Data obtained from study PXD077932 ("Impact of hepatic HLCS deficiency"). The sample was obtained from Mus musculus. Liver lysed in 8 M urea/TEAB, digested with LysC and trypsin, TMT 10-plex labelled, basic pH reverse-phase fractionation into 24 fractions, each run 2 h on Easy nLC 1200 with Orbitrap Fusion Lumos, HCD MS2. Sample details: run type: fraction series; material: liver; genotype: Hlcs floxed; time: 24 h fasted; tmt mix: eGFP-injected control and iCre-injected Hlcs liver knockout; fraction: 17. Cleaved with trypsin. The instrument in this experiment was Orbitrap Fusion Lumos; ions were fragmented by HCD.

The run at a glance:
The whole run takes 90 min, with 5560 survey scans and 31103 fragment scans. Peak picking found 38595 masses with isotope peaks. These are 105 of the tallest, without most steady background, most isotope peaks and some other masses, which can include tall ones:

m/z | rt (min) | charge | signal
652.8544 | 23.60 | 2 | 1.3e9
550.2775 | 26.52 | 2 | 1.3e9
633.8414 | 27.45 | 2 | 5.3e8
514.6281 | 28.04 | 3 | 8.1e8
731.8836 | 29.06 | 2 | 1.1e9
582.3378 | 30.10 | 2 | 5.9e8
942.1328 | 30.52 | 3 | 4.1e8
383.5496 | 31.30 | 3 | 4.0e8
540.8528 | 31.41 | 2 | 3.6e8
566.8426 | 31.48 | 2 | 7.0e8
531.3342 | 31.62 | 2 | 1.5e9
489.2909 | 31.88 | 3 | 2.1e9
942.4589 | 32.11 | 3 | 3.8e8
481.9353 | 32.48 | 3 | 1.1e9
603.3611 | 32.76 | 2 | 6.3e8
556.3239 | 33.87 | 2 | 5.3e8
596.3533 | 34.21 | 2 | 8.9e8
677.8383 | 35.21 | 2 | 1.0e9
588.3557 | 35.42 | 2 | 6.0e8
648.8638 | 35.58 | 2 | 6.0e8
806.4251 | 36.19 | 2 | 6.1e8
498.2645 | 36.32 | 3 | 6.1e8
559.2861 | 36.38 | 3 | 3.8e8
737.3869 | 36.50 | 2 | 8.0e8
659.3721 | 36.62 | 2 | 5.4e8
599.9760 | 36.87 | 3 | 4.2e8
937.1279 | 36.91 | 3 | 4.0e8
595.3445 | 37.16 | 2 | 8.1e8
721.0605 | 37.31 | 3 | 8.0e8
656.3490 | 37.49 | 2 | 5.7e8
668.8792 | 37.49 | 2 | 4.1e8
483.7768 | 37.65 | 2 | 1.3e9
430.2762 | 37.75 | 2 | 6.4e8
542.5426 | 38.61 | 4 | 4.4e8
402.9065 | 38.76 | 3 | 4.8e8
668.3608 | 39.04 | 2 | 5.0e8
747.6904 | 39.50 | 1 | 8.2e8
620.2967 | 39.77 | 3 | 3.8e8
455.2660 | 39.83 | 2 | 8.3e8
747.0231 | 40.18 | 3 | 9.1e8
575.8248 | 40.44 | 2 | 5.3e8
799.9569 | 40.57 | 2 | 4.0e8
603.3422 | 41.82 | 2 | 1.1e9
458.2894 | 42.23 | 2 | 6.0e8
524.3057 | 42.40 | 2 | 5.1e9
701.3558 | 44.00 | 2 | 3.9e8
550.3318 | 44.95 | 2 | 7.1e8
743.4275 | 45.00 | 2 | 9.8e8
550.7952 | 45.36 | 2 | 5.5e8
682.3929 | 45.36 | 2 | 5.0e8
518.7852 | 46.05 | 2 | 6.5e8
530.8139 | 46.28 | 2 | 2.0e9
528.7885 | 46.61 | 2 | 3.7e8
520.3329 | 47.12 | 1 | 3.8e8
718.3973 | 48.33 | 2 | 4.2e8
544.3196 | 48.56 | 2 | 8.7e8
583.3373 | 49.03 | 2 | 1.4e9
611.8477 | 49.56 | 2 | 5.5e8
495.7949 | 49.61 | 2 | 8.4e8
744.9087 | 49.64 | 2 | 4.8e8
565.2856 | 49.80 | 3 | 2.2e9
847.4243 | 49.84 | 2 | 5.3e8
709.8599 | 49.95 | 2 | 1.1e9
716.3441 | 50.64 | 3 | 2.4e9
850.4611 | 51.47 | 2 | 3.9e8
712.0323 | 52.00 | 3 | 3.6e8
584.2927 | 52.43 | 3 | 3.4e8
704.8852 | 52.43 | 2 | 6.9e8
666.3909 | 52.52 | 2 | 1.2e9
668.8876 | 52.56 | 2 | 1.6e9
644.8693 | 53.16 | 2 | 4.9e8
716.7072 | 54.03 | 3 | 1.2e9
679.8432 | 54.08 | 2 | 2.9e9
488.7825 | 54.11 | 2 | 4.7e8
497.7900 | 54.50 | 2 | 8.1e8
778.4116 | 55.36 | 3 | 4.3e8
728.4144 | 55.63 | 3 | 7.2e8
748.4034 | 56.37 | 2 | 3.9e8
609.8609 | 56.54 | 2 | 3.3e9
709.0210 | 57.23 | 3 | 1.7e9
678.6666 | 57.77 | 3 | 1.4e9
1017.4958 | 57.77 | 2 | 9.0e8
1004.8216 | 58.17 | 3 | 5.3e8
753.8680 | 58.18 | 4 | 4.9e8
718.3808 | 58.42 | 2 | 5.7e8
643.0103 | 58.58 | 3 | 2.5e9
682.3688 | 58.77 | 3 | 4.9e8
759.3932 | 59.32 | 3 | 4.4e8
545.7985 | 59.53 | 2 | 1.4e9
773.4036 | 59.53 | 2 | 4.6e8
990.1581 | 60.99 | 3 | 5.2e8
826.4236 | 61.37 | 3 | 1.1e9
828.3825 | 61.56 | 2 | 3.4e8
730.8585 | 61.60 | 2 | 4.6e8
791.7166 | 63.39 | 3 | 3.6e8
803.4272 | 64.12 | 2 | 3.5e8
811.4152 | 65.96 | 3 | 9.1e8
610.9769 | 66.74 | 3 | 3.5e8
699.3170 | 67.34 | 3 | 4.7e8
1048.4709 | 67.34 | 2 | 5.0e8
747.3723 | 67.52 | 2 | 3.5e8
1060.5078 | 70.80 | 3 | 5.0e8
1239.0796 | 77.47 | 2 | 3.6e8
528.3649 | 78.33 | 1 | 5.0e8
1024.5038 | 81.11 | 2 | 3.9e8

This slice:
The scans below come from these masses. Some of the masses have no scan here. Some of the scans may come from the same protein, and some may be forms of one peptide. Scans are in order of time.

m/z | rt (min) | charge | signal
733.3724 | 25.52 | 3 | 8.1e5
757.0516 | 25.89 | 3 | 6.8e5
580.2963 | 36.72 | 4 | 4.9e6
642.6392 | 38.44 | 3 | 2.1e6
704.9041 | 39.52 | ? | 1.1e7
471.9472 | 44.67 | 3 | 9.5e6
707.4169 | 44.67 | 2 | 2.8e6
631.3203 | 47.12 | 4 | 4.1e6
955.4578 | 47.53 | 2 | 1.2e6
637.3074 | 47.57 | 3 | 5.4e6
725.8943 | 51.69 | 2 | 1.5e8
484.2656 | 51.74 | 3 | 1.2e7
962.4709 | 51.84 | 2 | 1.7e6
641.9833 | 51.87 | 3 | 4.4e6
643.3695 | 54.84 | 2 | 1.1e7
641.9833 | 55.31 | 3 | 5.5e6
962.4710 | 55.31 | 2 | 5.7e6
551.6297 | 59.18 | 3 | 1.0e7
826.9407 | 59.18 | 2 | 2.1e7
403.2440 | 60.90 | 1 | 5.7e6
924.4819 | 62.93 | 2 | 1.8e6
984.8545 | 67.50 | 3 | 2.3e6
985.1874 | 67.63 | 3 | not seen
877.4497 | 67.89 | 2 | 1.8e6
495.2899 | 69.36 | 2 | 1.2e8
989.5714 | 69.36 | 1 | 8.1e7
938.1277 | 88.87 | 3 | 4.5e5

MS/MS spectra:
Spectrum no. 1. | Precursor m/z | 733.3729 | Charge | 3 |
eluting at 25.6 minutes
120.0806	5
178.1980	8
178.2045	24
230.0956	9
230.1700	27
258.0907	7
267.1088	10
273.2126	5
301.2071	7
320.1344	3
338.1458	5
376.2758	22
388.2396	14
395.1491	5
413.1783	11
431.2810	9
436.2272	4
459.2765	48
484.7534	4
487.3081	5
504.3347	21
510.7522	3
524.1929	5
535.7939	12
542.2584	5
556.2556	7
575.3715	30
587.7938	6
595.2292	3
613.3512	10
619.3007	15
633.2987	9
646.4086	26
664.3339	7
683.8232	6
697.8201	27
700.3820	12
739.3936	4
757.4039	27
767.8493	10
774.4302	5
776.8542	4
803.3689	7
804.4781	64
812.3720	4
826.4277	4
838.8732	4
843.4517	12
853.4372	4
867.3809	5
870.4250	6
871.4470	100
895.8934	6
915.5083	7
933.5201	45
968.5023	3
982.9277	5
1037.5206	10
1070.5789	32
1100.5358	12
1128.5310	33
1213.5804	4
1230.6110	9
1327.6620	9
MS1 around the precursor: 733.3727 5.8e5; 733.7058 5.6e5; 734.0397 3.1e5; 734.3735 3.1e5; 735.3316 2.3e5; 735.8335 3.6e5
Best match: (tmt)-ASAPGSGNPC(cam)HEASAAQK(tmt)
Match probability: 99%
Alternative assignments: nothing close
Protein: Dermcidin (DCD, P81605, Homo sapiens), a common contaminant
Identified fragments: 376.28: y1 +K(tmt); 504.33: y2 +Q; 575.37: y3 +A; 646.41: y4 +A; 804.48: y6 +AS; 933.52: y7 +E; 1070.58: y8 +H; 535.79: y8^2+; 1230.61: y9 +C(cam); 1327.66: y10 +P; 664.33: y10^2+; 870.43: y15^2+; 301.21: b1 +(tmt)-A; 388.24: b2 +S; 459.28: b3 +A; 613.35: b5 +PG; 700.38: b6 +S; 757.40: b7 +G; 871.45: b8 +N; 968.50: b9 +P; 1128.53: b10 +C(cam); 633.30: b11^2+ +H; 697.82: b12^2+ +E; 776.85: b14^2+ +AS; 812.37: b15^2+ +A; 487.31: y2-17; 915.51: y7-18; 1213.58: y9-17; 739.39: b7-18; 853.44: b8-18; 767.85: b14-18^2+; 803.37: b15-18^2+; 273.21: a1; 431.28: a3; 843.45: a8; 1100.54: a10; 230.10: internal PC(cam)-28; 258.09: internal PC(cam); 267.11: internal HE; 320.13: internal HEA-18; 338.15: internal HEA; 395.15: internal PC(cam)H; 413.18: internal PGSGN; 524.19: internal PC(cam)HE; 595.23: internal PC(cam)HEA; 230.17: intact tag

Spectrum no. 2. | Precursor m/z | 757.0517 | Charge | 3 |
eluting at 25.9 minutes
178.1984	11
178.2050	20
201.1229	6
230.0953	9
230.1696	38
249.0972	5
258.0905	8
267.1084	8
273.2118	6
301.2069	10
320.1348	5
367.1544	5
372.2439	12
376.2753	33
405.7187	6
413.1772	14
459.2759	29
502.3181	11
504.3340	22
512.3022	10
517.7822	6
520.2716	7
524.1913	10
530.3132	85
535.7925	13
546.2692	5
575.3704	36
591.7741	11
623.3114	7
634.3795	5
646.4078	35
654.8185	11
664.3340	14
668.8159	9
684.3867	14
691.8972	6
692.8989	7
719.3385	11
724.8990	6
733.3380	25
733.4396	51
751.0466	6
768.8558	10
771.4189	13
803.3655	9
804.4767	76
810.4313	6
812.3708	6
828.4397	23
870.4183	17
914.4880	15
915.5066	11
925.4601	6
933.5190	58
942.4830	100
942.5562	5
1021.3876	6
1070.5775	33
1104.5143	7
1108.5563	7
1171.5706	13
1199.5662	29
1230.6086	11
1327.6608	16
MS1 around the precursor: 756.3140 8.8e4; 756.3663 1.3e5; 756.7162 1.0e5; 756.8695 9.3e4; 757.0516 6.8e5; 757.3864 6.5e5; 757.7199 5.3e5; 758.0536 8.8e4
Against scan 1, the neutral mass is about 71.04 Da heavier. Shared peaks include that scan's y6, y7, y8, y8^2+, y9, y10, y10^2+ and y15^2+. Shifted by that mass: scan 1's b2 to 459.28 (b3 here), b3 to 530.31 (b4 here), b5 to 684.39 (b6 here), b6 to 771.42 (b7 here), b7 to 828.44 (b8 here).
Best match: (tmt)-AASAPGSGNPC(cam)HEASAAQK(tmt)
Match probability: 99%
Alternative assignments: nothing close
Protein: Dermcidin (DCD, P81605, Homo sapiens), a common contaminant
Identified fragments: 376.28: y1 +K(tmt); 504.33: y2 +Q; 575.37: y3 +A; 646.41: y4 +A; 733.44: y5 +S; 804.48: y6 +A; 933.52: y7 +E; 1070.58: y8 +H; 535.79: y8^2+; 1230.61: y9 +C(cam); 1327.66: y10 +P; 664.33: y10^2+; 870.42: y15^2+; 301.21: b1 +(tmt)-A; 372.24: b2 +A; 459.28: b3 +S; 530.31: b4 +A; 684.39: b6 +PG; 771.42: b7 +S; 828.44: b8 +G; 942.48: b9 +N; 1199.57: b11 +PC(cam); 668.82: b12^2+ +H; 733.34: b13^2+ +E; 768.86: b14^2+ +A; 812.37: b15^2+ +S; 915.51: y7-18; 512.30: b4-18; 810.43: b8-18; 925.46: b9-17; 803.37: b15-18^2+; 273.21: a1; 502.32: a4; 914.49: a9; 1171.57: a11; 751.05: parent-18^3+; 230.10: internal PC(cam)-28; 249.10: internal HE-18; 258.09: internal PC(cam); 267.11: internal HE; 413.18: internal PGSGN; 524.19: internal PC(cam)HE; 230.17: intact tag

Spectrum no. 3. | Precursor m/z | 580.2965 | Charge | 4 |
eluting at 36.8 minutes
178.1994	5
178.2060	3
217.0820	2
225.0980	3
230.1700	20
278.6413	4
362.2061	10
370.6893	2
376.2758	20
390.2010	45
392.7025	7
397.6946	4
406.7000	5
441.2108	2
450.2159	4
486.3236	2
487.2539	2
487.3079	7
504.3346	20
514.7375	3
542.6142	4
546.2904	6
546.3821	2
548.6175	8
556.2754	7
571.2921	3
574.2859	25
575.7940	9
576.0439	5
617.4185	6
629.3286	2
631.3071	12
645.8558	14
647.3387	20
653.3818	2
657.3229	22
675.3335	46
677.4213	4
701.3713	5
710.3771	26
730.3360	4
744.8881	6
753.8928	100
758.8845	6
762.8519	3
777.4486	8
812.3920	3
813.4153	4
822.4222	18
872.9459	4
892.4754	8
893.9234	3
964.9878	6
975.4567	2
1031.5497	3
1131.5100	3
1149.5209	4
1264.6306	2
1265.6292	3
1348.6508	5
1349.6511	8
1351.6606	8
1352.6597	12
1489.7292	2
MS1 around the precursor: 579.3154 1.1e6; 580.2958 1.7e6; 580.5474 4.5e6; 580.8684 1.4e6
Best match: (tmt)-C(cam)PSTHSEELRDC(cam)IQK(tmt)
Match probability: 99%
Alternative assignments: nothing close
Protein: Glutamate--cysteine ligase regulatory subunit (Gclm, O09172)
Identified fragments: 376.28: y1 +K(tmt); 504.33: y2 +Q; 617.42: y3 +I; 777.45: y4 +C(cam); 892.48: y5 +D; 645.86: y8^2+ +ELR; 710.38: y9^2+ +E; 753.89: y10^2+ +S; 822.42: y11^2+ +H; 548.62: y11^3+; 872.95: y12^2+ +T; 964.99: y14^2+ +PS; 390.20: b1 +(tmt)-C(cam); 487.25: b2 +P; 574.29: b3 +S; 675.33: b4 +T; 812.39: b5 +H; 406.70: b5^2+; 450.22: b6^2+ +S; 514.74: b7^2+ +E; 486.32: y2-18; 487.31: y2-17; 1031.55: y6-17; 701.37: y9-18^2+; 744.89: y10-18^2+; 813.42: y11-18^2+; 556.28: b3-18; 657.32: b4-18; 397.69: b5-18^2+; 441.21: b6-18^2+; 762.85: b11-17^2+; 362.21: a1; 546.29: a3; 647.34: a4; 575.79: parent-18^4+; 576.04: parent-17^4+; 217.08: internal SE; 225.10: internal HS; 230.17: intact tag

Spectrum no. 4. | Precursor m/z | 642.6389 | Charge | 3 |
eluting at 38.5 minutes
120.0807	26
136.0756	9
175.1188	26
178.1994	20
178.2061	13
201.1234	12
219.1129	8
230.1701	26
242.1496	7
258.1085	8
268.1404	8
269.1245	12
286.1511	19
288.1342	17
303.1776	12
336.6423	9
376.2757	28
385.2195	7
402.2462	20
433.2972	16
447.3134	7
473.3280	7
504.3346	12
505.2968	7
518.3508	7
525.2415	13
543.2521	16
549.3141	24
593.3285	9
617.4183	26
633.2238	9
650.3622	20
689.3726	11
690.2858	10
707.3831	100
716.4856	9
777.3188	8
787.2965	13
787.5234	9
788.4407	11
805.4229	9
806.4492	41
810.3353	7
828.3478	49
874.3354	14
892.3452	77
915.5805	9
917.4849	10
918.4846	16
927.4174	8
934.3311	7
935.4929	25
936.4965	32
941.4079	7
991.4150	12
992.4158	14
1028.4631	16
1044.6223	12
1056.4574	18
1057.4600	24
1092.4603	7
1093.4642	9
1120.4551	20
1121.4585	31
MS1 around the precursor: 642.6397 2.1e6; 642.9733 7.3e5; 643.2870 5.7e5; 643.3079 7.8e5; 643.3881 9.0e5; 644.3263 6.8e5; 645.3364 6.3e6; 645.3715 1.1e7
Best match: EREQM(ox)SDVEVGTFVQR
Match probability: 99%
Alternative assignments: nothing close
Protein: Enoyl-CoA hydratase domain-containing protein 2, mitochondrial (Echdc2, Q3TLP5)
Identified fragments: 175.12: y1 +R; 303.18: y2 +Q; 402.25: y3 +V; 549.31: y4 +F; 650.36: y5 +T; 707.38: y6 +G; 806.45: y7 +V; 935.49: y8 +E; 286.15: b2 +ER; 543.25: b4 +EQ; 690.29: b5 +M(ox); 777.32: b6 +S; 892.35: b7 +D; 991.42: b8 +V; 1120.46: b9 +E; 385.22: y3-17; 689.37: y6-18; 788.44: y7-18; 917.48: y8-18; 268.14: b2-18; 269.12: b2-17; 525.24: b4-18; 336.64: b5-18^2+; 828.35: b7-64; 874.34: b7-18; 927.42: b8-64; 1056.46: b9-64; 1092.46: a9; 258.11: internal EQ; 120.08: immonium F; 992.42: b8 isotope; 1093.46: a9 isotope

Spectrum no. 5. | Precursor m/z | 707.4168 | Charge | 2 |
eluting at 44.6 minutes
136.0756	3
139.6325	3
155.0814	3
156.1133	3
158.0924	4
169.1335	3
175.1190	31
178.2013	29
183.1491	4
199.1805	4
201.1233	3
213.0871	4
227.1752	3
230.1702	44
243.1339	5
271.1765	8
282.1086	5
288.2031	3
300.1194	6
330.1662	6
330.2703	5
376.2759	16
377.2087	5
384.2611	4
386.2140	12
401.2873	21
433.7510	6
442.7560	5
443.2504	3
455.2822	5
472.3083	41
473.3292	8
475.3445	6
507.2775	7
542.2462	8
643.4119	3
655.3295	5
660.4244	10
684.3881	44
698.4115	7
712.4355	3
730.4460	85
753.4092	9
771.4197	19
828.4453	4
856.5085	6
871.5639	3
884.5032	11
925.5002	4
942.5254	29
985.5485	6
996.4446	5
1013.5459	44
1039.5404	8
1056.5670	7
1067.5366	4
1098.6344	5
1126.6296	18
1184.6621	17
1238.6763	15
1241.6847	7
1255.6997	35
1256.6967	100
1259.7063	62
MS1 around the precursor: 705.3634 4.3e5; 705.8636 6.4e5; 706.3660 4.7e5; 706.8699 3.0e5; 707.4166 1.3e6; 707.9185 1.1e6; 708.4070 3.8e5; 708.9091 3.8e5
Best match: K(tmt)NPDSLELIR
Match probability: 65%
Alternative assignments: (tmt)-KNPDSLELIR (30%)
Protein: Argininosuccinate lyase (Asl, Q91YI0)
Identified fragments (best match): 175.12: y1 +R; 288.20: y2 +I; 401.29: y3 +L; 643.41: y5 +LE; 730.45: y6 +S; 942.53: y8 +PD; 1056.57: y9 +N; 472.31: b2 +K(tmt)N; 684.39: b4 +PD; 771.42: b5 +S; 386.21: b5^2+; 884.50: b6 +L; 442.76: b6^2+; 1013.55: b7 +E; 507.28: b7^2+; 1126.63: b8 +L; 158.09: y1-17; 271.18: y2-17; 384.26: y3-17; 712.44: y6-18; 828.45: y7-17; 925.50: y8-17; 1039.54: y9-17; 455.28: b2-17; 753.41: b5-18; 377.21: b5-18^2+; 433.75: b6-18^2+; 330.27: a1; 856.51: a6; 985.55: a7; 1098.63: a8; 698.41: parent-18^2+; 199.18: internal LI-28; 201.12: internal SL; 213.09: internal PD; 227.18: internal LI; 243.13: internal LE; 282.11: internal PDS-18; 300.12: internal PDS; 330.17: internal SLE; 443.25: internal SLEL; 542.25: internal PDSLE; 655.33: internal PDSLEL; 230.17: intact tag

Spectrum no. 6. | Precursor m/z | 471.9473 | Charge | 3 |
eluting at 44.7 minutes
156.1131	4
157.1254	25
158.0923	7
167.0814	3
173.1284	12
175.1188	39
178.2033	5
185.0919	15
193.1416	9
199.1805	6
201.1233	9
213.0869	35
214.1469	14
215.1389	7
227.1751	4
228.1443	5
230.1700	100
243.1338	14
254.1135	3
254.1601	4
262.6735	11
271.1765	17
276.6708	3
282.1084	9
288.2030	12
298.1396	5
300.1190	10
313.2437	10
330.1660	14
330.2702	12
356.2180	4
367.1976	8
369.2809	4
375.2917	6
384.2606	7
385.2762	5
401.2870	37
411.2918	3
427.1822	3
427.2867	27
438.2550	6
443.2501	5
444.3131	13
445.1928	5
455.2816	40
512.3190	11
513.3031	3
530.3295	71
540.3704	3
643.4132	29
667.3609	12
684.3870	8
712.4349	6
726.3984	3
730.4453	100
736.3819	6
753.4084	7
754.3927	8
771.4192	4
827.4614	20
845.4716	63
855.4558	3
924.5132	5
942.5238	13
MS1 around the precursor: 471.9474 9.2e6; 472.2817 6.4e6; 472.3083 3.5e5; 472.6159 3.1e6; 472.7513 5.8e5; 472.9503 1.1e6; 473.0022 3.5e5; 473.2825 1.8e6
Best match: (tmt)-KNPDSLELIR
Match probability: 95%
Alternative assignments: nothing close
Protein: Argininosuccinate lyase (Asl, Q91YI0)
Identified fragments: 175.12: y1 +R; 288.20: y2 +I; 401.29: y3 +L; 530.33: y4 +E; 643.41: y5 +L; 730.45: y6 +S; 845.47: y7 +D; 942.52: y8 +P; 684.39: b4; 771.42: b5 +S; 158.09: y1-17; 271.18: y2-17; 384.26: y3-17; 512.32: y4-18; 513.30: y4-17; 712.43: y6-18; 827.46: y7-18; 924.51: y8-18; 455.28: b2-17; 228.14: b2-17^2+; 276.67: b3-17^2+; 667.36: b4-17; 753.41: b5-18; 754.39: b5-17; 330.27: a1; 444.31: a2; 173.13: internal SL-28; 185.09: internal PD-28; 199.18: internal LI-28; 201.12: internal SL; 213.09: internal PD; 215.14: internal LE-28; 227.18: internal LI; 243.13: internal LE; 282.11: internal PDS-18; 300.12: internal PDS; 330.17: internal SLE; 356.22: internal LEL; 443.25: internal SLEL; 445.19: internal DSLE; 230.17: intact tag

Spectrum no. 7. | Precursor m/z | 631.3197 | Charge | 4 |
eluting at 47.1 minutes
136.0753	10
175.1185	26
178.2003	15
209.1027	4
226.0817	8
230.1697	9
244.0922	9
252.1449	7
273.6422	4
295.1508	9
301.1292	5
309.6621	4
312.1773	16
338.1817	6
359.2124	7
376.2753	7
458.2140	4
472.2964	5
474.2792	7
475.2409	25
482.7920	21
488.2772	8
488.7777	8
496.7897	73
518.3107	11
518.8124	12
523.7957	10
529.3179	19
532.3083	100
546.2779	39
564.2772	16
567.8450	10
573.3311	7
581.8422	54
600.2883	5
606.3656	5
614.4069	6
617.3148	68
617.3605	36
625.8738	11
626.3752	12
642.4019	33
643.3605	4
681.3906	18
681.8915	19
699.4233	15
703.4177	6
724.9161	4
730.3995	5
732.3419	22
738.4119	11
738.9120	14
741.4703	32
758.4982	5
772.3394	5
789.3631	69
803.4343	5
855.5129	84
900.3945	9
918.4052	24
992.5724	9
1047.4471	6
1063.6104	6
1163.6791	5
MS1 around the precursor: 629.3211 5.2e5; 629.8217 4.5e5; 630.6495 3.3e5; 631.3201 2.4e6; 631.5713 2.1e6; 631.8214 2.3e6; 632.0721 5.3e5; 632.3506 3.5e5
Best match: (tmt)-ELGLVNHAVAQNEEGN(deam)AAYHR
Match probability: 99%
Alternative assignments: nothing close
Protein: Enoyl-CoA hydratase domain-containing protein 2, mitochondrial (Echdc2, Q3TLP5)
Identified fragments: 175.12: y1 +R; 312.18: y2 +H; 475.24: y3 +Y; 546.28: y4 +A; 273.64: y4^2+; 617.31: y5 +A; 732.34: y6 +N(deam); 789.36: y7 +G; 918.41: y8 +E; 1047.45: y9 +E; 359.21: b1 +(tmt)-E; 472.30: b2 +L; 529.32: b3 +G; 642.40: b4 +L; 741.47: b5 +V; 855.51: b6 +N; 992.57: b7 +H; 496.79: b7^2+; 1063.61: b8 +A; 532.31: b8^2+; 581.84: b9^2+ +V; 617.36: b10^2+ +A; 681.39: b11^2+ +Q; 738.41: b12^2+ +N; 295.15: y2-17; 458.21: y3-17; 600.29: y5-17; 772.34: y7-17; 900.39: y8-18; 488.28: b7-17^2+; 523.80: b8-17^2+; 573.33: b9-17^2+; 614.41: a4; 209.10: internal HA; 226.08: internal NE-18; 244.09: internal NE; 301.13: internal YH; 136.08: immonium Y; 230.17: intact tag; 488.78: b7-17^2+ isotope; 681.89: b11^2+ isotope; 738.91: b12^2+ isotope

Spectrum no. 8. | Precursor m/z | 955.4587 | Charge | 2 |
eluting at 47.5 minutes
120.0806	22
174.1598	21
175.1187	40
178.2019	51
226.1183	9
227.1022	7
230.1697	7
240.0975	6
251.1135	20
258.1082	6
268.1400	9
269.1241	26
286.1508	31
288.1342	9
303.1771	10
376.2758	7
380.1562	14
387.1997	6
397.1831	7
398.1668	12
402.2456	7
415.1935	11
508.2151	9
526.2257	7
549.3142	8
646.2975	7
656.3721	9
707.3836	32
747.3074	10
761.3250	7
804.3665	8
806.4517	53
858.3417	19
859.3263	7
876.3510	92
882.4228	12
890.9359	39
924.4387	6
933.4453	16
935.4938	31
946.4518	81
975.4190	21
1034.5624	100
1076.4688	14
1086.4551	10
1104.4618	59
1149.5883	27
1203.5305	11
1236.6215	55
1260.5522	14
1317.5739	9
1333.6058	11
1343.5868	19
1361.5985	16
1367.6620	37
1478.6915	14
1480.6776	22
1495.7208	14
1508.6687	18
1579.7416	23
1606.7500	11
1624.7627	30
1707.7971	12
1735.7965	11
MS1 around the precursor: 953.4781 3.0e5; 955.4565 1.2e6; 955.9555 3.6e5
Compared with scan 4, the neutral mass is about 15.99 Da lighter. Recurring here: that scan's b2, y1, y2, y3, y4, y6, y7 and y8. Shifted by that mass: scan 4's b6 to 761.33, b7 to 876.35, b8 to 975.42, b9 to 1104.46.
Best match: EREQMSDVEVGTFVQR
Match probability: 99%
Alternative assignments: nothing close
Protein: Enoyl-CoA hydratase domain-containing protein 2, mitochondrial (Echdc2, Q3TLP5)
Identified fragments: 175.12: y1 +R; 303.18: y2 +Q; 402.25: y3 +V; 549.31: y4 +F; 707.38: y6 +GT; 806.45: y7 +V; 935.49: y8 +E; 1034.56: y9 +V; 1149.59: y10 +D; 1236.62: y11 +S; 1367.66: y12 +M; 1495.72: y13 +Q; 1624.76: y14 +E; 890.94: y15^2+ +R; 286.15: b2 +ER; 415.19: b3 +E; 761.33: b6 +QMS; 876.35: b7 +D; 975.42: b8 +V; 1104.46: b9 +E; 1203.53: b10 +V; 1260.55: b11 +G; 1361.60: b12 +T; 1508.67: b13 +F; 804.37: b14^2+ +V; 1735.80: b15 +Q; 1478.69: y13-17; 1606.75: y14-18; 882.42: y15-17^2+; 268.14: b2-18; 269.12: b2-17; 397.18: b3-18; 398.17: b3-17; 526.23: b4-17; 858.34: b7-18; 859.33: b7-17; 1086.46: b9-18; 1343.59: b12-18; 387.20: a3; 1076.47: a9; 1333.61: a12; 1480.68: a13; 1707.80: a15; 946.45: parent-18^2+; 240.10: internal EQ-18; 258.11: internal EQ; 120.08: immonium F

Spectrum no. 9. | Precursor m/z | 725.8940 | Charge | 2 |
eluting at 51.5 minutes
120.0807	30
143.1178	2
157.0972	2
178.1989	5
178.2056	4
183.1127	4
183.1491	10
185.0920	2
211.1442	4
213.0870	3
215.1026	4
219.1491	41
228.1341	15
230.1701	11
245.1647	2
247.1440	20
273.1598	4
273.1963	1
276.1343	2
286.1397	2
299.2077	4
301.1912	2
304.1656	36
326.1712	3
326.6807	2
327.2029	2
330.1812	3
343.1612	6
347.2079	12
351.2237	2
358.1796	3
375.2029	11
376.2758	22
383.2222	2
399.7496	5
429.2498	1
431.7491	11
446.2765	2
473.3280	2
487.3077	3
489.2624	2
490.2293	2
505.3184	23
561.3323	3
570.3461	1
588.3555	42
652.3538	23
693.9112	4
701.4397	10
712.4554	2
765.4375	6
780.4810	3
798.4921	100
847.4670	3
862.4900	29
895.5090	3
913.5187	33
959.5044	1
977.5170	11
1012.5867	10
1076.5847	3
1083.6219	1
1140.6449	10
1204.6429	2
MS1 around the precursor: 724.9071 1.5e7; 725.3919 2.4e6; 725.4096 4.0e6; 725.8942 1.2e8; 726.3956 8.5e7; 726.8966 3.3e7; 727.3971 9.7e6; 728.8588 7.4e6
Best match: FVGAVDPIM(ox)EK(tmt)
Match probability: 99%
Alternative assignments: nothing close
Protein: Argininosuccinate lyase (Asl, Q91YI0)
Identified fragments: 376.28: y1 +K(tmt); 505.32: y2 +E; 652.35: y3 +M(ox); 765.44: y4 +I; 862.49: y5 +P; 431.75: y5^2+; 977.52: y6 +D; 489.26: y6^2+; 1076.58: y7 +V; 1204.64: y9 +GA; 247.14: b2 +FV; 304.17: b3 +G; 375.20: b4 +A; 487.31: y2-18; 588.36: y3-64; 701.44: y4-64; 798.49: y5-64; 399.75: y5-64^2+; 913.52: y6-64; 959.50: y6-18; 1012.59: y7-64; 1083.62: y8-64; 1140.64: y9-64; 219.15: a2; 347.21: a4; 157.10: internal VG; 183.15: internal PI-28; 185.09: internal DP-28; 211.14: internal PI; 213.09: internal DP; 215.10: internal VD; 228.13: internal VGA; 286.14: internal AVD; 326.17: internal DPI; 327.20: internal VGAV; 343.16: internal GAVD; 358.18: internal PIM(ox); 120.08: immonium F; 230.17: intact tag

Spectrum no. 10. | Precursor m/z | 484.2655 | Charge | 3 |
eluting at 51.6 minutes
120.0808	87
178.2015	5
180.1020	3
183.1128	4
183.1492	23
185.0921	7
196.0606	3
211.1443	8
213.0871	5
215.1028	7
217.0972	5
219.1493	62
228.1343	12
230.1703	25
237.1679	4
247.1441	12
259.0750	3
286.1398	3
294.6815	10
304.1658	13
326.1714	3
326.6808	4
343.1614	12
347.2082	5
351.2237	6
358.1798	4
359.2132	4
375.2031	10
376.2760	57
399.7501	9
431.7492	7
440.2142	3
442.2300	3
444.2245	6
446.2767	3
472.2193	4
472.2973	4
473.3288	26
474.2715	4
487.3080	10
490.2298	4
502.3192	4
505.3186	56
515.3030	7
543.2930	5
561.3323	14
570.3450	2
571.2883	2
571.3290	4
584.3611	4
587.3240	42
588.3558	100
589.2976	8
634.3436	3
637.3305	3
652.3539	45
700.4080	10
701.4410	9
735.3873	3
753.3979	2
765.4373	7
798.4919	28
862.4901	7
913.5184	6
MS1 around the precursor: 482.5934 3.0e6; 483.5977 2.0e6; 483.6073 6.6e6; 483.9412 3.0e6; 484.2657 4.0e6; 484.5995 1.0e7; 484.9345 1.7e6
Same neutral mass as scan 9, at another charge and at about the same time. Recurring here: that scan's b3, b4, y1, y2, y3, y4, y5 and y5^2+.
Best match: FVGAVDPIM(ox)EK(tmt)
Match probability: 99%
Alternative assignments: nothing close
Protein: Argininosuccinate lyase (Asl, Q91YI0)
Identified fragments: 376.28: y1 +K(tmt); 505.32: y2 +E; 652.35: y3 +M(ox); 326.68: y3^2+; 765.44: y4 +I; 862.49: y5 +P; 431.75: y5^2+; 247.14: b2 +FV; 304.17: b3 +G; 375.20: b4 +A; 474.27: b5 +V; 589.30: b6 +D; 487.31: y2-18; 588.36: y3-64; 634.34: y3-18; 294.68: y3-64^2+; 701.44: y4-64; 798.49: y5-64; 399.75: y5-64^2+; 913.52: y6-64; 571.29: b6-18; 219.15: a2; 347.21: a4; 446.28: a5; 183.15: internal PI-28; 185.09: internal DP-28; 211.14: internal PI; 213.09: internal DP; 215.10: internal VD; 228.13: internal VGA; 286.14: internal AVD; 326.17: internal DPI; 343.16: internal GAVD; 358.18: internal PIM(ox); 120.08: immonium F; 230.17: intact tag

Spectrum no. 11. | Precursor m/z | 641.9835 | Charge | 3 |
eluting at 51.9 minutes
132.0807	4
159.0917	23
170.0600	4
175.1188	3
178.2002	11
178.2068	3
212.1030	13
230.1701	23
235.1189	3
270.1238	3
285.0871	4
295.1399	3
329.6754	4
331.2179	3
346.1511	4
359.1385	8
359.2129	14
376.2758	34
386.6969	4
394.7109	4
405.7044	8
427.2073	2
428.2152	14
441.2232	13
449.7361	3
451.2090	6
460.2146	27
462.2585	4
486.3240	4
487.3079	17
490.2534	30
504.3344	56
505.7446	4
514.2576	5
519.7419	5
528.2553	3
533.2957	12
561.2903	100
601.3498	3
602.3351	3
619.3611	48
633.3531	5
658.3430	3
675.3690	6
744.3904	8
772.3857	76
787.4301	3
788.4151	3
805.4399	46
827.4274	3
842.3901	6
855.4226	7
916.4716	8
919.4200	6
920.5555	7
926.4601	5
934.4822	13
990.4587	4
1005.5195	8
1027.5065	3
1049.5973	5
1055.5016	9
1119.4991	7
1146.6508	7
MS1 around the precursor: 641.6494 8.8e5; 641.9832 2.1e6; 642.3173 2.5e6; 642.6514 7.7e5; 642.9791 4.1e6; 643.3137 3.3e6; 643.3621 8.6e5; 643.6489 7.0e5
Best match: (tmt)-EMAPNM(ox)AEWDQK(tmt)
Match probability: 99%
Alternative assignments: nothing close
Protein: Isobutyryl-CoA dehydrogenase, mitochondrial (Acad8, Q9D7B6)
Identified fragments: 376.28: y1 +K(tmt); 504.33: y2 +Q; 619.36: y3 +D; 805.44: y4 +W; 934.48: y5 +E; 1005.52: y6 +A; 359.21: b1 +(tmt)-E; 490.25: b2 +M; 561.29: b3 +A; 658.34: b4 +P; 772.39: b5 +N; 919.42: b6 +M(ox); 990.46: b7 +A; 1119.50: b8 +E; 486.32: y2-18; 487.31: y2-17; 601.35: y3-18; 602.34: y3-17; 787.43: y4-18; 788.42: y4-17; 394.71: y4-17^2+; 916.47: y5-18; 855.42: b6-64; 926.46: b7-64; 1055.50: b8-64; 331.22: a1; 462.26: a2; 533.30: a3; 744.39: a5; 212.10: internal PN; 359.14: internal PNM(ox); 159.09: immonium W; 230.17: intact tag

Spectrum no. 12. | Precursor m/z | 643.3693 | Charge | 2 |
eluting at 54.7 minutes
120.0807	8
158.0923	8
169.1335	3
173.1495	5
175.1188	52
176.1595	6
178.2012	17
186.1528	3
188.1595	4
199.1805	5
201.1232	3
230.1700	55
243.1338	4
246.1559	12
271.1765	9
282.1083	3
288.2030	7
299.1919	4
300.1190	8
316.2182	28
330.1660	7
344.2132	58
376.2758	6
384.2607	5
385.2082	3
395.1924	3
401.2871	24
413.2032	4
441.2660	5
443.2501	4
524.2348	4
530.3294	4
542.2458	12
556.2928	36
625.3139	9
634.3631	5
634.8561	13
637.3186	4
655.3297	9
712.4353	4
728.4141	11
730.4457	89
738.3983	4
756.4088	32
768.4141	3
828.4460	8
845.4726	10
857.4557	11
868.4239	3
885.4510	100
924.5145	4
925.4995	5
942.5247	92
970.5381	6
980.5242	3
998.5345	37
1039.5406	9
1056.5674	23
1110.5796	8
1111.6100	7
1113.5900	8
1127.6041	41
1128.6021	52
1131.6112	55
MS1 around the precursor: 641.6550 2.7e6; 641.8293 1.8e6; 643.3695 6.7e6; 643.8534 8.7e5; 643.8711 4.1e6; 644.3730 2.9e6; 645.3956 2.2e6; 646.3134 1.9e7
Relative to scan 6, this peptide measures about 128.10 Da lighter. The peaks in common include scan 6's y1, y2, y3, y4, y6, y7 and y8. Shifted by that mass: scan 6's b4 to 556.29 (b3 here).
Best match: (tmt)-NPDSLELIR
Match probability: 99%
Alternative assignments: nothing close
Protein: Argininosuccinate lyase (Asl, Q91YI0)
Identified fragments: 175.12: y1 +R; 288.20: y2 +I; 401.29: y3 +L; 530.33: y4 +E; 730.45: y6 +SL; 845.47: y7 +D; 942.52: y8 +P; 344.21: b1 +(tmt)-N; 441.27: b2 +P; 556.29: b3 +D; 756.41: b5 +SL; 885.45: b6 +E; 998.53: b7 +L; 1111.61: b8 +I; 158.09: y1-17; 271.18: y2-17; 384.26: y3-17; 712.44: y6-18; 828.45: y7-17; 924.51: y8-18; 925.50: y8-17; 625.31: b4-18; 738.40: b5-18; 868.42: b6-17; 980.52: b7-18; 316.22: a1; 728.41: a5; 857.46: a6; 970.54: a7; 634.36: parent-18^2+; 634.86: parent-17^2+; 201.12: internal SL; 243.13: internal LE; 282.11: internal PDS-18; 300.12: internal PDS; 330.17: internal SLE; 413.20: internal PDSL; 443.25: internal SLEL; 542.25: internal PDSLE; 655.33: internal PDSLEL; 230.17: intact tag

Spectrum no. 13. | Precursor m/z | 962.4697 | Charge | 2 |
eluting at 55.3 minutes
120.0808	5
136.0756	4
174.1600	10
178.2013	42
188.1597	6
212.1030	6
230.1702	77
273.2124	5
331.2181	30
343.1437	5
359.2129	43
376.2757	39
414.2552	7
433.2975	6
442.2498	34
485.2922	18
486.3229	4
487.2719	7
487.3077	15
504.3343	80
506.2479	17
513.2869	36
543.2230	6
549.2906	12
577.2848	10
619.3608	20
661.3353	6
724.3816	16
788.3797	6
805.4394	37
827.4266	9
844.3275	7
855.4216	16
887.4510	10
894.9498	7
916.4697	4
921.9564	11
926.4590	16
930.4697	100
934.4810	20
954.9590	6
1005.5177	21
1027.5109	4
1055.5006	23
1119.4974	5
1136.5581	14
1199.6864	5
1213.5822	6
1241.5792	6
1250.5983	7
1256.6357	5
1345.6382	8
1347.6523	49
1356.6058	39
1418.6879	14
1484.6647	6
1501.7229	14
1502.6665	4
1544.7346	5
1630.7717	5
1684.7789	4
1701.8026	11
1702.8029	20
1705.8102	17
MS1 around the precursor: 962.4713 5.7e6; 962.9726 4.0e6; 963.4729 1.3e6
Same neutral mass as scan 11, at another charge, but 3 min later. A modification may sit on another residue here, which would move the fragments between the two sites. Shared peaks include scan 11's b1, b8, y1, y2, y3, y4, y5 and y6.
Best match: (tmt)-EM(ox)APNMAEWDQK(tmt)
Match probability: 99%
Alternative assignments: nothing close
Protein: Isobutyryl-CoA dehydrogenase, mitochondrial (Acad8, Q9D7B6)
Identified fragments: 376.28: y1 +K(tmt); 504.33: y2 +Q; 619.36: y3 +D; 805.44: y4 +W; 934.48: y5 +E; 1005.52: y6 +A; 1136.56: y7 +M; 1250.60: y8 +N; 1347.65: y9 +P; 1418.69: y10 +A; 359.21: b1 +(tmt)-E; 506.25: b2 +M(ox); 577.28: b3 +A; 788.38: b5 +PN; 1119.50: b8 +MAE; 486.32: y2-18; 487.31: y2-17; 916.47: y5-18; 1501.72: y11-64; 442.25: b2-64; 513.29: b3-64; 724.38: b5-64; 855.42: b6-64; 926.46: b7-64; 1055.50: b8-64; 1241.58: b9-64; 1356.61: b10-64; 1484.66: b11-64; 331.22: a1; 549.29: a3; 930.47: parent-64^2+; 343.14: internal PNM; 543.22: internal PNMAE; 230.17: intact tag

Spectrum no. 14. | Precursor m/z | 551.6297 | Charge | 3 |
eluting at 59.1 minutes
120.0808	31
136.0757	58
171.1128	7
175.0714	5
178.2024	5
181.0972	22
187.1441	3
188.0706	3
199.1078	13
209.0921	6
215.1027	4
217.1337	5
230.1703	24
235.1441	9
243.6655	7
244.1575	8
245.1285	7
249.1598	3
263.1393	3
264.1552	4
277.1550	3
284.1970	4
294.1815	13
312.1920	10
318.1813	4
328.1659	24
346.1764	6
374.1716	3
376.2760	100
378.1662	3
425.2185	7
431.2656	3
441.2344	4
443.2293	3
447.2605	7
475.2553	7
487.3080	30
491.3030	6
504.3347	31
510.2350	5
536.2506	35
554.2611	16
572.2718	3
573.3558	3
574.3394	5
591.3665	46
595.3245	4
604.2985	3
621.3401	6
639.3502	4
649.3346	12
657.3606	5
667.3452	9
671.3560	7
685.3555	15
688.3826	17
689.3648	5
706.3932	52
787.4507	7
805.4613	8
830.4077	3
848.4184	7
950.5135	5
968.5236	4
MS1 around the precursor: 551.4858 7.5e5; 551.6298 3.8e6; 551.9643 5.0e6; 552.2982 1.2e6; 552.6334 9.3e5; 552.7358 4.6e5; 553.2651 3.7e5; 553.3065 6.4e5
Best match: EPFPTIYVDSQK(tmt)
Match probability: 99%
Alternative assignments: nothing close
Protein: Asparagine--tRNA ligase, cytoplasmic (Nars1, Q8BP47)
Identified fragments: 376.28: y1 +K(tmt); 504.33: y2 +Q; 591.37: y3 +S; 706.39: y4 +D; 805.46: y5 +V; 968.52: y6 +Y; 374.17: b3 +EPF; 572.27: b5 +PT; 685.36: b6 +I; 848.42: b7 +Y; 487.31: y2-17; 244.16: y2-17^2+; 573.36: y3-18; 574.34: y3-17; 688.38: y4-18; 689.36: y4-17; 787.45: y5-18; 950.51: y6-18; 209.09: b2-18; 554.26: b5-18; 667.35: b6-18; 830.41: b7-18; 199.11: a2; 346.18: a3; 657.36: a6; 215.10: internal VD; 217.13: internal PF-28; 235.14: internal YV-28; 245.13: internal PF; 249.16: internal IY-28; 263.14: internal YV; 277.16: internal IY; 294.18: internal PTI-18; 312.19: internal PTI; 378.17: internal YVD; 443.23: internal PFPT; 475.26: internal PTIY; 120.08: immonium F; 136.08: immonium Y; 230.17: intact tag

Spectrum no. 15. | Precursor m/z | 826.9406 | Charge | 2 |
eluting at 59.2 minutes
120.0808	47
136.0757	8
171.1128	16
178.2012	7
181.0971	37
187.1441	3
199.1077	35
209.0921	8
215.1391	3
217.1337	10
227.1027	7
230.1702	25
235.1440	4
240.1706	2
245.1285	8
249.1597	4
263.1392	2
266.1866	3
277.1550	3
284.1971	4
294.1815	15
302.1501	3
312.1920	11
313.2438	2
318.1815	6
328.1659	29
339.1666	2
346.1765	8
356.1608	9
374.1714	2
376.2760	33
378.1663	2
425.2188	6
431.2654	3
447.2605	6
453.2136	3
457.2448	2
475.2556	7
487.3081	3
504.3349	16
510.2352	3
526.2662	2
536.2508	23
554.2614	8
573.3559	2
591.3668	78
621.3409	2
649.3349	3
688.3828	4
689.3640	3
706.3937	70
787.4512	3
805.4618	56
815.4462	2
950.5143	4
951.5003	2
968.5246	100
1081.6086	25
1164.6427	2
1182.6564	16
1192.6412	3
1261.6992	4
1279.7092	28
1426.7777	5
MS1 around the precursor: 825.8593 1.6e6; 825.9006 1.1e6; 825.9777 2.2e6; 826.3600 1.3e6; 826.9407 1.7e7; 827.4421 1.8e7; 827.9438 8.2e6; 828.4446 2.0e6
The same neutral mass as scan 14, in a different charge state and at about the same time. Shared peaks include that scan's b3, y1, y2, y3, y4, y5 and y6.
Best match: EPFPTIYVDSQK(tmt)
Match probability: 99%
Alternative assignments: nothing close
Protein: Asparagine--tRNA ligase, cytoplasmic (Nars1, Q8BP47)
Identified fragments: 376.28: y1 +K(tmt); 504.33: y2 +Q; 591.37: y3 +S; 706.39: y4 +D; 805.46: y5 +V; 968.52: y6 +Y; 1081.61: y7 +I; 1182.66: y8 +T; 1279.71: y9 +P; 1426.78: y10 +F; 227.10: b2 +EP; 374.17: b3 +F; 487.31: y2-17; 573.36: y3-18; 688.38: y4-18; 689.36: y4-17; 787.45: y5-18; 950.51: y6-18; 951.50: y6-17; 1164.64: y8-18; 1261.70: y9-18; 209.09: b2-18; 356.16: b3-18; 453.21: b4-18; 554.26: b5-18; 199.11: a2; 346.18: a3; 187.14: internal TI-28; 215.14: internal TI; 217.13: internal PF-28; 235.14: internal YV-28; 245.13: internal PF; 249.16: internal IY-28; 263.14: internal YV; 277.16: internal IY; 294.18: internal PTI-18; 312.19: internal PTI; 378.17: internal YVD; 475.26: internal PTIY; 120.08: immonium F; 136.08: immonium Y; 230.17: intact tag

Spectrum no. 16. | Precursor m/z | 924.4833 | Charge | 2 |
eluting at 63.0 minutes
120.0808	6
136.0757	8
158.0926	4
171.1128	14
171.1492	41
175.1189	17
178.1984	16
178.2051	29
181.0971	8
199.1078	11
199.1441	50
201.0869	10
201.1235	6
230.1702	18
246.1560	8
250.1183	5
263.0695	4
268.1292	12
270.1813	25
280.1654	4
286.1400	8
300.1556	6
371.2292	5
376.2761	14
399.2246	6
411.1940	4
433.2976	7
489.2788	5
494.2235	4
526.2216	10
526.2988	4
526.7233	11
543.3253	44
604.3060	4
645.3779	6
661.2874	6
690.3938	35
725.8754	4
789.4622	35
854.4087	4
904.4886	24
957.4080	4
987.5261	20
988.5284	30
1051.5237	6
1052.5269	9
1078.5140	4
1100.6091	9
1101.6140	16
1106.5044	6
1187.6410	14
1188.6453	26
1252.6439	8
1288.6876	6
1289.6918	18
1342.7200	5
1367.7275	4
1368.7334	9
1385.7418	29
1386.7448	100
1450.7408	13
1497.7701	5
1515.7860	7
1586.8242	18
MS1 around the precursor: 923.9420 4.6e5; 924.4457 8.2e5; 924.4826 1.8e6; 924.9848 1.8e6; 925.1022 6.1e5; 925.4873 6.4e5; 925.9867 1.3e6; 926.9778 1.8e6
Best match: VVAEPTSLM(ox)DVFPTVAR
Match probability: 99%
Alternative assignments: nothing close
Protein: Steryl-sulfatase (Sts, P50427)
Identified fragments: 175.12: y1 +R; 246.16: y2 +A; 543.33: y5 +PTV; 690.39: y6 +F; 789.46: y7 +V; 904.49: y8 +D; 1051.52: y9 +M(ox); 199.14: b2 +VV; 270.18: b3 +A; 399.22: b4 +E; 158.09: y1-17; 526.30: y5-17; 987.53: y9-64; 1100.61: y10-64; 1187.64: y11-64; 1288.69: y12-64; 1385.74: y13-64; 171.15: a2; 371.23: a4; 268.13: internal PTS-18; 286.14: internal PTS; 300.16: internal VAE; 661.29: internal PTSLM(ox)D; 120.08: immonium F

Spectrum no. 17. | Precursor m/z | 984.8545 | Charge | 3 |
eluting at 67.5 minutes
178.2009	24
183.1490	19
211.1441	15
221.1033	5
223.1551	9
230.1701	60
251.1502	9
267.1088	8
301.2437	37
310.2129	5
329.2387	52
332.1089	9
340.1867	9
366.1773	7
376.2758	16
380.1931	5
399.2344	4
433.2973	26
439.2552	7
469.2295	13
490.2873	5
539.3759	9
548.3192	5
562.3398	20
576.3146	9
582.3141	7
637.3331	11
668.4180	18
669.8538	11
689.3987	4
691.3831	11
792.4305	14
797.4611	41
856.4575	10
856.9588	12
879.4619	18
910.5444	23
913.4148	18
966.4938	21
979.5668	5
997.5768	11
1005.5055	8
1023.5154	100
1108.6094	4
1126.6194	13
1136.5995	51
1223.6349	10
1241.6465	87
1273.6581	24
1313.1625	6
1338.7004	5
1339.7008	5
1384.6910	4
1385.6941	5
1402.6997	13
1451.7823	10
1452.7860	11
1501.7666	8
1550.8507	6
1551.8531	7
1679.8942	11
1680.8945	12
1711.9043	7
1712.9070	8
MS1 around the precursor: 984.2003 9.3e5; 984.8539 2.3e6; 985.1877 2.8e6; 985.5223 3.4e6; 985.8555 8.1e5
Best match: (tmt)-VPLEELSEDPIVEHLGSSTEEGK(tmt)
Match probability: 99%
Alternative assignments: nothing close
Protein: tRNA (guanine-N(7)-)-methyltransferase (Mettl1, Q9Z120)
Identified fragments: 376.28: y1 +K(tmt); 433.30: y2 +G; 562.34: y3 +E; 691.38: y4 +E; 792.43: y5 +T; 879.46: y6 +S; 966.49: y7 +S; 1023.52: y8 +G; 1136.60: y9 +L; 1273.66: y10 +H; 637.33: y10^2+; 1402.70: y11 +E; 1501.77: y12 +V; 1711.90: y14 +PI; 856.46: y14^2+; 329.24: b1 +(tmt)-V; 539.38: b3 +PL; 668.42: b4 +E; 797.46: b5 +E; 910.54: b6 +L; 997.58: b7 +S; 1126.62: b8 +E; 1241.65: b9 +D; 1338.70: b10 +P; 1451.78: b11 +I; 1550.85: b12 +V; 1679.89: b13 +E; 1005.51: y8-18; 1384.69: y11-18; 979.57: b7-18; 1108.61: b8-18; 1223.63: b9-18; 301.24: a1; 183.15: internal PL-28; 211.14: internal PL; 223.16: internal HL-28; 251.15: internal HL; 267.11: internal EH; 310.21: internal PIV; 332.11: internal SED; 340.19: internal PLE; 366.18: internal VEH; 380.19: internal EHL; 439.26: internal PIVE; 469.23: internal PLEE; 576.31: internal PIVEH; 582.31: internal PLEEL; 689.40: internal PIVEHL; 230.17: intact tag; 856.96: y14^2+ isotope; 1339.70: b10 isotope; 1385.69: y11-18 isotope; 1452.79: b11 isotope; 1551.85: b12 isotope; 1680.89: b13 isotope; 1712.91: y14 isotope

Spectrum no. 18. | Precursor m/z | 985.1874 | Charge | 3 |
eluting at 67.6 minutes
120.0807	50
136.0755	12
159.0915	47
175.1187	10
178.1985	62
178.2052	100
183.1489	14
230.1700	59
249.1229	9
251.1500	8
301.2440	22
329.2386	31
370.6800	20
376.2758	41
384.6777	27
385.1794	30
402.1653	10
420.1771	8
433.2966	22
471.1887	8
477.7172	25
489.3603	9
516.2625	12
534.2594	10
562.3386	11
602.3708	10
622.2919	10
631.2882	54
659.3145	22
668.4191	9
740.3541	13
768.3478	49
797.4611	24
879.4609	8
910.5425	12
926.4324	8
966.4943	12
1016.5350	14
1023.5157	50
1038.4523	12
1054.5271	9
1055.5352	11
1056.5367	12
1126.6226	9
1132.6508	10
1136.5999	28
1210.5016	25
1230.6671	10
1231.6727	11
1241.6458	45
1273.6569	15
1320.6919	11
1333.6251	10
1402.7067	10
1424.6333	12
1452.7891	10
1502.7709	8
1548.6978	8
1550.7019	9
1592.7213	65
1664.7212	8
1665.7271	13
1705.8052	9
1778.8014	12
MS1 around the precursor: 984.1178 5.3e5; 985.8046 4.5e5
Best match: (tmt)-VPLEELSEDPIVEHLGSSTEEGK(tmt) with an M+1 precursor
Match probability: 99%
Alternative assignments: nothing close
Protein: tRNA (guanine-N(7)-)-methyltransferase (Mettl1, Q9Z120)
Identified fragments: 376.28: y1 +K(tmt); 433.30: y2 +G; 562.34: y3 +E; 879.46: y6 +STE; 966.49: y7 +S; 1023.52: y8 +G; 1136.60: y9 +L; 1273.66: y10 +H; 1402.71: y11 +E; 329.24: b1 +(tmt)-V; 668.42: b4 +PLE; 797.46: b5 +E; 910.54: b6 +L; 1126.62: b8 +SE; 1241.65: b9 +D; 1320.69: b10-18; 301.24: a1; 230.17: intact tag

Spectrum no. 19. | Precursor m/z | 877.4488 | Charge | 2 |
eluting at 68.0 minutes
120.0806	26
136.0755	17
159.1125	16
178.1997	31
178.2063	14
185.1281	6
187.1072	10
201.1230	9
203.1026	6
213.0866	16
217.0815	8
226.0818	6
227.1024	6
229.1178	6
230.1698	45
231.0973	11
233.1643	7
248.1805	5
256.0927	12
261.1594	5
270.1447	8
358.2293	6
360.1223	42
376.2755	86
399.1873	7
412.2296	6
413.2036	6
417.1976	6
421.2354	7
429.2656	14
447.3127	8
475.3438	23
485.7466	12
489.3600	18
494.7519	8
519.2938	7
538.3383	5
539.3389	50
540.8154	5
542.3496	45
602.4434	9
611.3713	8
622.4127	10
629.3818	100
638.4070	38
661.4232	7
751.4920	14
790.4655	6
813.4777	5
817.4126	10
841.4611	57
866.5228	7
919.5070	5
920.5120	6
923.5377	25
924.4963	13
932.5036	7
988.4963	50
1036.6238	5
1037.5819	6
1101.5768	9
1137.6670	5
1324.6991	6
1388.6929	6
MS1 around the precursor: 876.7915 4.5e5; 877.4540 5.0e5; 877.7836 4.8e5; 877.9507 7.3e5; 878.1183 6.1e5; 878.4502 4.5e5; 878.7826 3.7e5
Best match: (tmt)-QALSPDM(ox)LATDLAY
Match probability: 99%
Alternative assignments: nothing close
Protein: Argininosuccinate lyase (Asl, Q91YI0)
Identified fragments: 358.23: b1 +(tmt)-Q; 429.27: b2 +A; 542.35: b3 +L; 629.38: b4 +S; 841.46: b6 +PD; 988.50: b7 +M(ox); 1101.58: b8 +L; 1388.69: b11 +ATD; 611.37: b4-18; 924.50: b7-64; 1037.58: b8-64; 1324.70: b11-64; 360.12: internal PDM(ox); 413.20: internal LSPD; 136.08: immonium Y; 230.17: intact tag

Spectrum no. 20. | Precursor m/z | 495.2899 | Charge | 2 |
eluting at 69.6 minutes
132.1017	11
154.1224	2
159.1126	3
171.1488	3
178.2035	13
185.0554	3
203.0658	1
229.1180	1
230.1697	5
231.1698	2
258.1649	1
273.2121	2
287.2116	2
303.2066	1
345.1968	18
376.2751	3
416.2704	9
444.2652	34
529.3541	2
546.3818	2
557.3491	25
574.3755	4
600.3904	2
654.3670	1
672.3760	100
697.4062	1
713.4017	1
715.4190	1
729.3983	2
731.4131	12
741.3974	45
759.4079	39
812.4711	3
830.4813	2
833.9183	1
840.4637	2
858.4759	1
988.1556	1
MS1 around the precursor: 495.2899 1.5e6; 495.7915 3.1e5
Best match: (tmt)-DVLDSVL
Match probability: 99%
Alternative assignments: nothing close
Protein: Dermcidin (DCD, P81605, Homo sapiens), a common contaminant
Identified fragments: 132.10: y1 +L; 231.17: y2 +V; 345.20: b1 +(tmt)-D; 444.27: b2 +V; 557.35: b3 +L; 672.38: b4 +D; 759.41: b5 +S; 858.48: b6 +V; 654.37: b4-18; 741.40: b5-18; 840.46: b6-18; 416.27: a2; 529.35: a3; 731.41: a5; 830.48: a6; 185.06: internal DS-18; 203.07: internal DS; 229.12: internal LD; 230.17: intact tag

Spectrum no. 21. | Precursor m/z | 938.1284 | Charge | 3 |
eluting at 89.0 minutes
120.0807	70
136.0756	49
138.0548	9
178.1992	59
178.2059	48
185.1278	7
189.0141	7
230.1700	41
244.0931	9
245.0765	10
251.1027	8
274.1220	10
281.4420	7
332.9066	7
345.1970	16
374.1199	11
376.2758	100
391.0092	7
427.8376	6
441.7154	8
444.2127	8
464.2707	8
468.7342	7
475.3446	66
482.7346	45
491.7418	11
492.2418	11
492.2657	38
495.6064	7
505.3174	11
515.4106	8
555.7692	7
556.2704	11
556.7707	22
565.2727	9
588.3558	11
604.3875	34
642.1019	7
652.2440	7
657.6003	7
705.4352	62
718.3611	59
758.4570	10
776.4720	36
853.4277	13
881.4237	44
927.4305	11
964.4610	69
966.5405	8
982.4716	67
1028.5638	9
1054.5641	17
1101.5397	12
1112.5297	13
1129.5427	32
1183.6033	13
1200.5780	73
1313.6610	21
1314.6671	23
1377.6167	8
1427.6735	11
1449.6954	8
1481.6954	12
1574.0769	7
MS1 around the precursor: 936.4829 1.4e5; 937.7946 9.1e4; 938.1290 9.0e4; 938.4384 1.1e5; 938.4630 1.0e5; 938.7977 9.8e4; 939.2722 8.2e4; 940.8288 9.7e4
Best match: no peptide assigned
Some peaks fit a peptide that may have been co-isolated: (tmt)-DFPEYTFAIADEEDYATEVK(tmt)/3 at m/z 937.79, with 376.28: y1; 475.34: y2; 492.27: b2; 604.39: y3; 705.44: y4; 718.36: b4; 776.47: y5; 881.42: b5; 982.47: b6; 1054.56: y7; 1129.54: b7; 1183.60: y8; 1200.58: b8; 1313.66: b9; 1427.67: y10

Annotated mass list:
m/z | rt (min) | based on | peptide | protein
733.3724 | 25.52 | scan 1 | (tmt)-ASAPGSGNPC(cam)HEASAAQK(tmt) | DCD of Homo sapiens, a contaminant
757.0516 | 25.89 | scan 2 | (tmt)-AASAPGSGNPC(cam)HEASAAQK(tmt) | DCD of Homo sapiens, a contaminant
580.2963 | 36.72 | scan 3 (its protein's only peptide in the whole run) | (tmt)-C(cam)PSTHSEELRDC(cam)IQK(tmt) | Gclm (rests on one peptide)
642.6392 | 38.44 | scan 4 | EREQM(ox)SDVEVGTFVQR | Echdc2
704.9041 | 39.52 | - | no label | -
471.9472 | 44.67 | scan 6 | (tmt)-KNPDSLELIR | Asl
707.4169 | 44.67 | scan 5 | K(tmt)NPDSLELIR (site uncertain) | Asl
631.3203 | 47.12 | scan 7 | (tmt)-ELGLVNHAVAQNEEGN(deam)AAYHR | Echdc2
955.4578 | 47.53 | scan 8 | EREQMSDVEVGTFVQR | Echdc2
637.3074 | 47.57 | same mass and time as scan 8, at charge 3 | EREQMSDVEVGTFVQR | Echdc2
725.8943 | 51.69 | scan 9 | FVGAVDPIM(ox)EK(tmt) | Asl
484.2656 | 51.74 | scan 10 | FVGAVDPIM(ox)EK(tmt) | Asl
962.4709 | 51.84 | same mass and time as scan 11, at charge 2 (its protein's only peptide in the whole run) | (tmt)-EMAPNM(ox)AEWDQK(tmt) | Acad8 (rests on one peptide)
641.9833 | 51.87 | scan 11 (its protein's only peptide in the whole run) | (tmt)-EMAPNM(ox)AEWDQK(tmt) | Acad8 (rests on one peptide)
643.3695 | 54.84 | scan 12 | (tmt)-NPDSLELIR | Asl
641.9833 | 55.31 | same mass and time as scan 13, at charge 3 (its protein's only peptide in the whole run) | (tmt)-EM(ox)APNMAEWDQK(tmt) | Acad8 (rests on one peptide)
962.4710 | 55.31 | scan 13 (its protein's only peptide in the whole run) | (tmt)-EM(ox)APNMAEWDQK(tmt) | Acad8 (rests on one peptide)
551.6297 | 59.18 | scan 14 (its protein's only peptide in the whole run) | EPFPTIYVDSQK(tmt) | Nars1 (rests on one peptide)
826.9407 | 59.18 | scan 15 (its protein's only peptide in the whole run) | EPFPTIYVDSQK(tmt) | Nars1 (rests on one peptide)
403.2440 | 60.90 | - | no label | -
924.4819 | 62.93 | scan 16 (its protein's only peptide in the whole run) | VVAEPTSLM(ox)DVFPTVAR | Sts (rests on one peptide)
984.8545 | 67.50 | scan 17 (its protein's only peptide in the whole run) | (tmt)-VPLEELSEDPIVEHLGSSTEEGK(tmt) | Mettl1 (rests on one peptide)
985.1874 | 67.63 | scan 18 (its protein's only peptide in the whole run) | (tmt)-VPLEELSEDPIVEHLGSSTEEGK(tmt) with an M+1 precursor | Mettl1 (rests on one peptide)
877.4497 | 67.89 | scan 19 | (tmt)-QALSPDM(ox)LATDLAY | Asl
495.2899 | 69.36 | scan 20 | (tmt)-DVLDSVL | DCD of Homo sapiens, a contaminant
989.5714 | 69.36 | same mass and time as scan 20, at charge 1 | (tmt)-DVLDSVL | DCD of Homo sapiens, a contaminant
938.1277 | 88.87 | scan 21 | no label | -

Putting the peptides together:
- Scans 1, 2 and 20: 3 peptides of Dermcidin (DCD, P81605, Homo sapiens), a common contaminant. These scans cover residues 24-42 and 104-110 of its 110 residues.
- Scans 4, 7 and 8: 2 peptides of Enoyl-CoA hydratase domain-containing protein 2, mitochondrial (Echdc2, Q3TLP5). These scans cover residues 102-117 and 207-227 of its 296 residues.
- Scans 5, 6, 9, 10, 12 and 19: 4 peptides of Argininosuccinate lyase (Asl, Q91YI0). These scans cover residues 13-23, 288-297 and 362-375 of its 464 residues.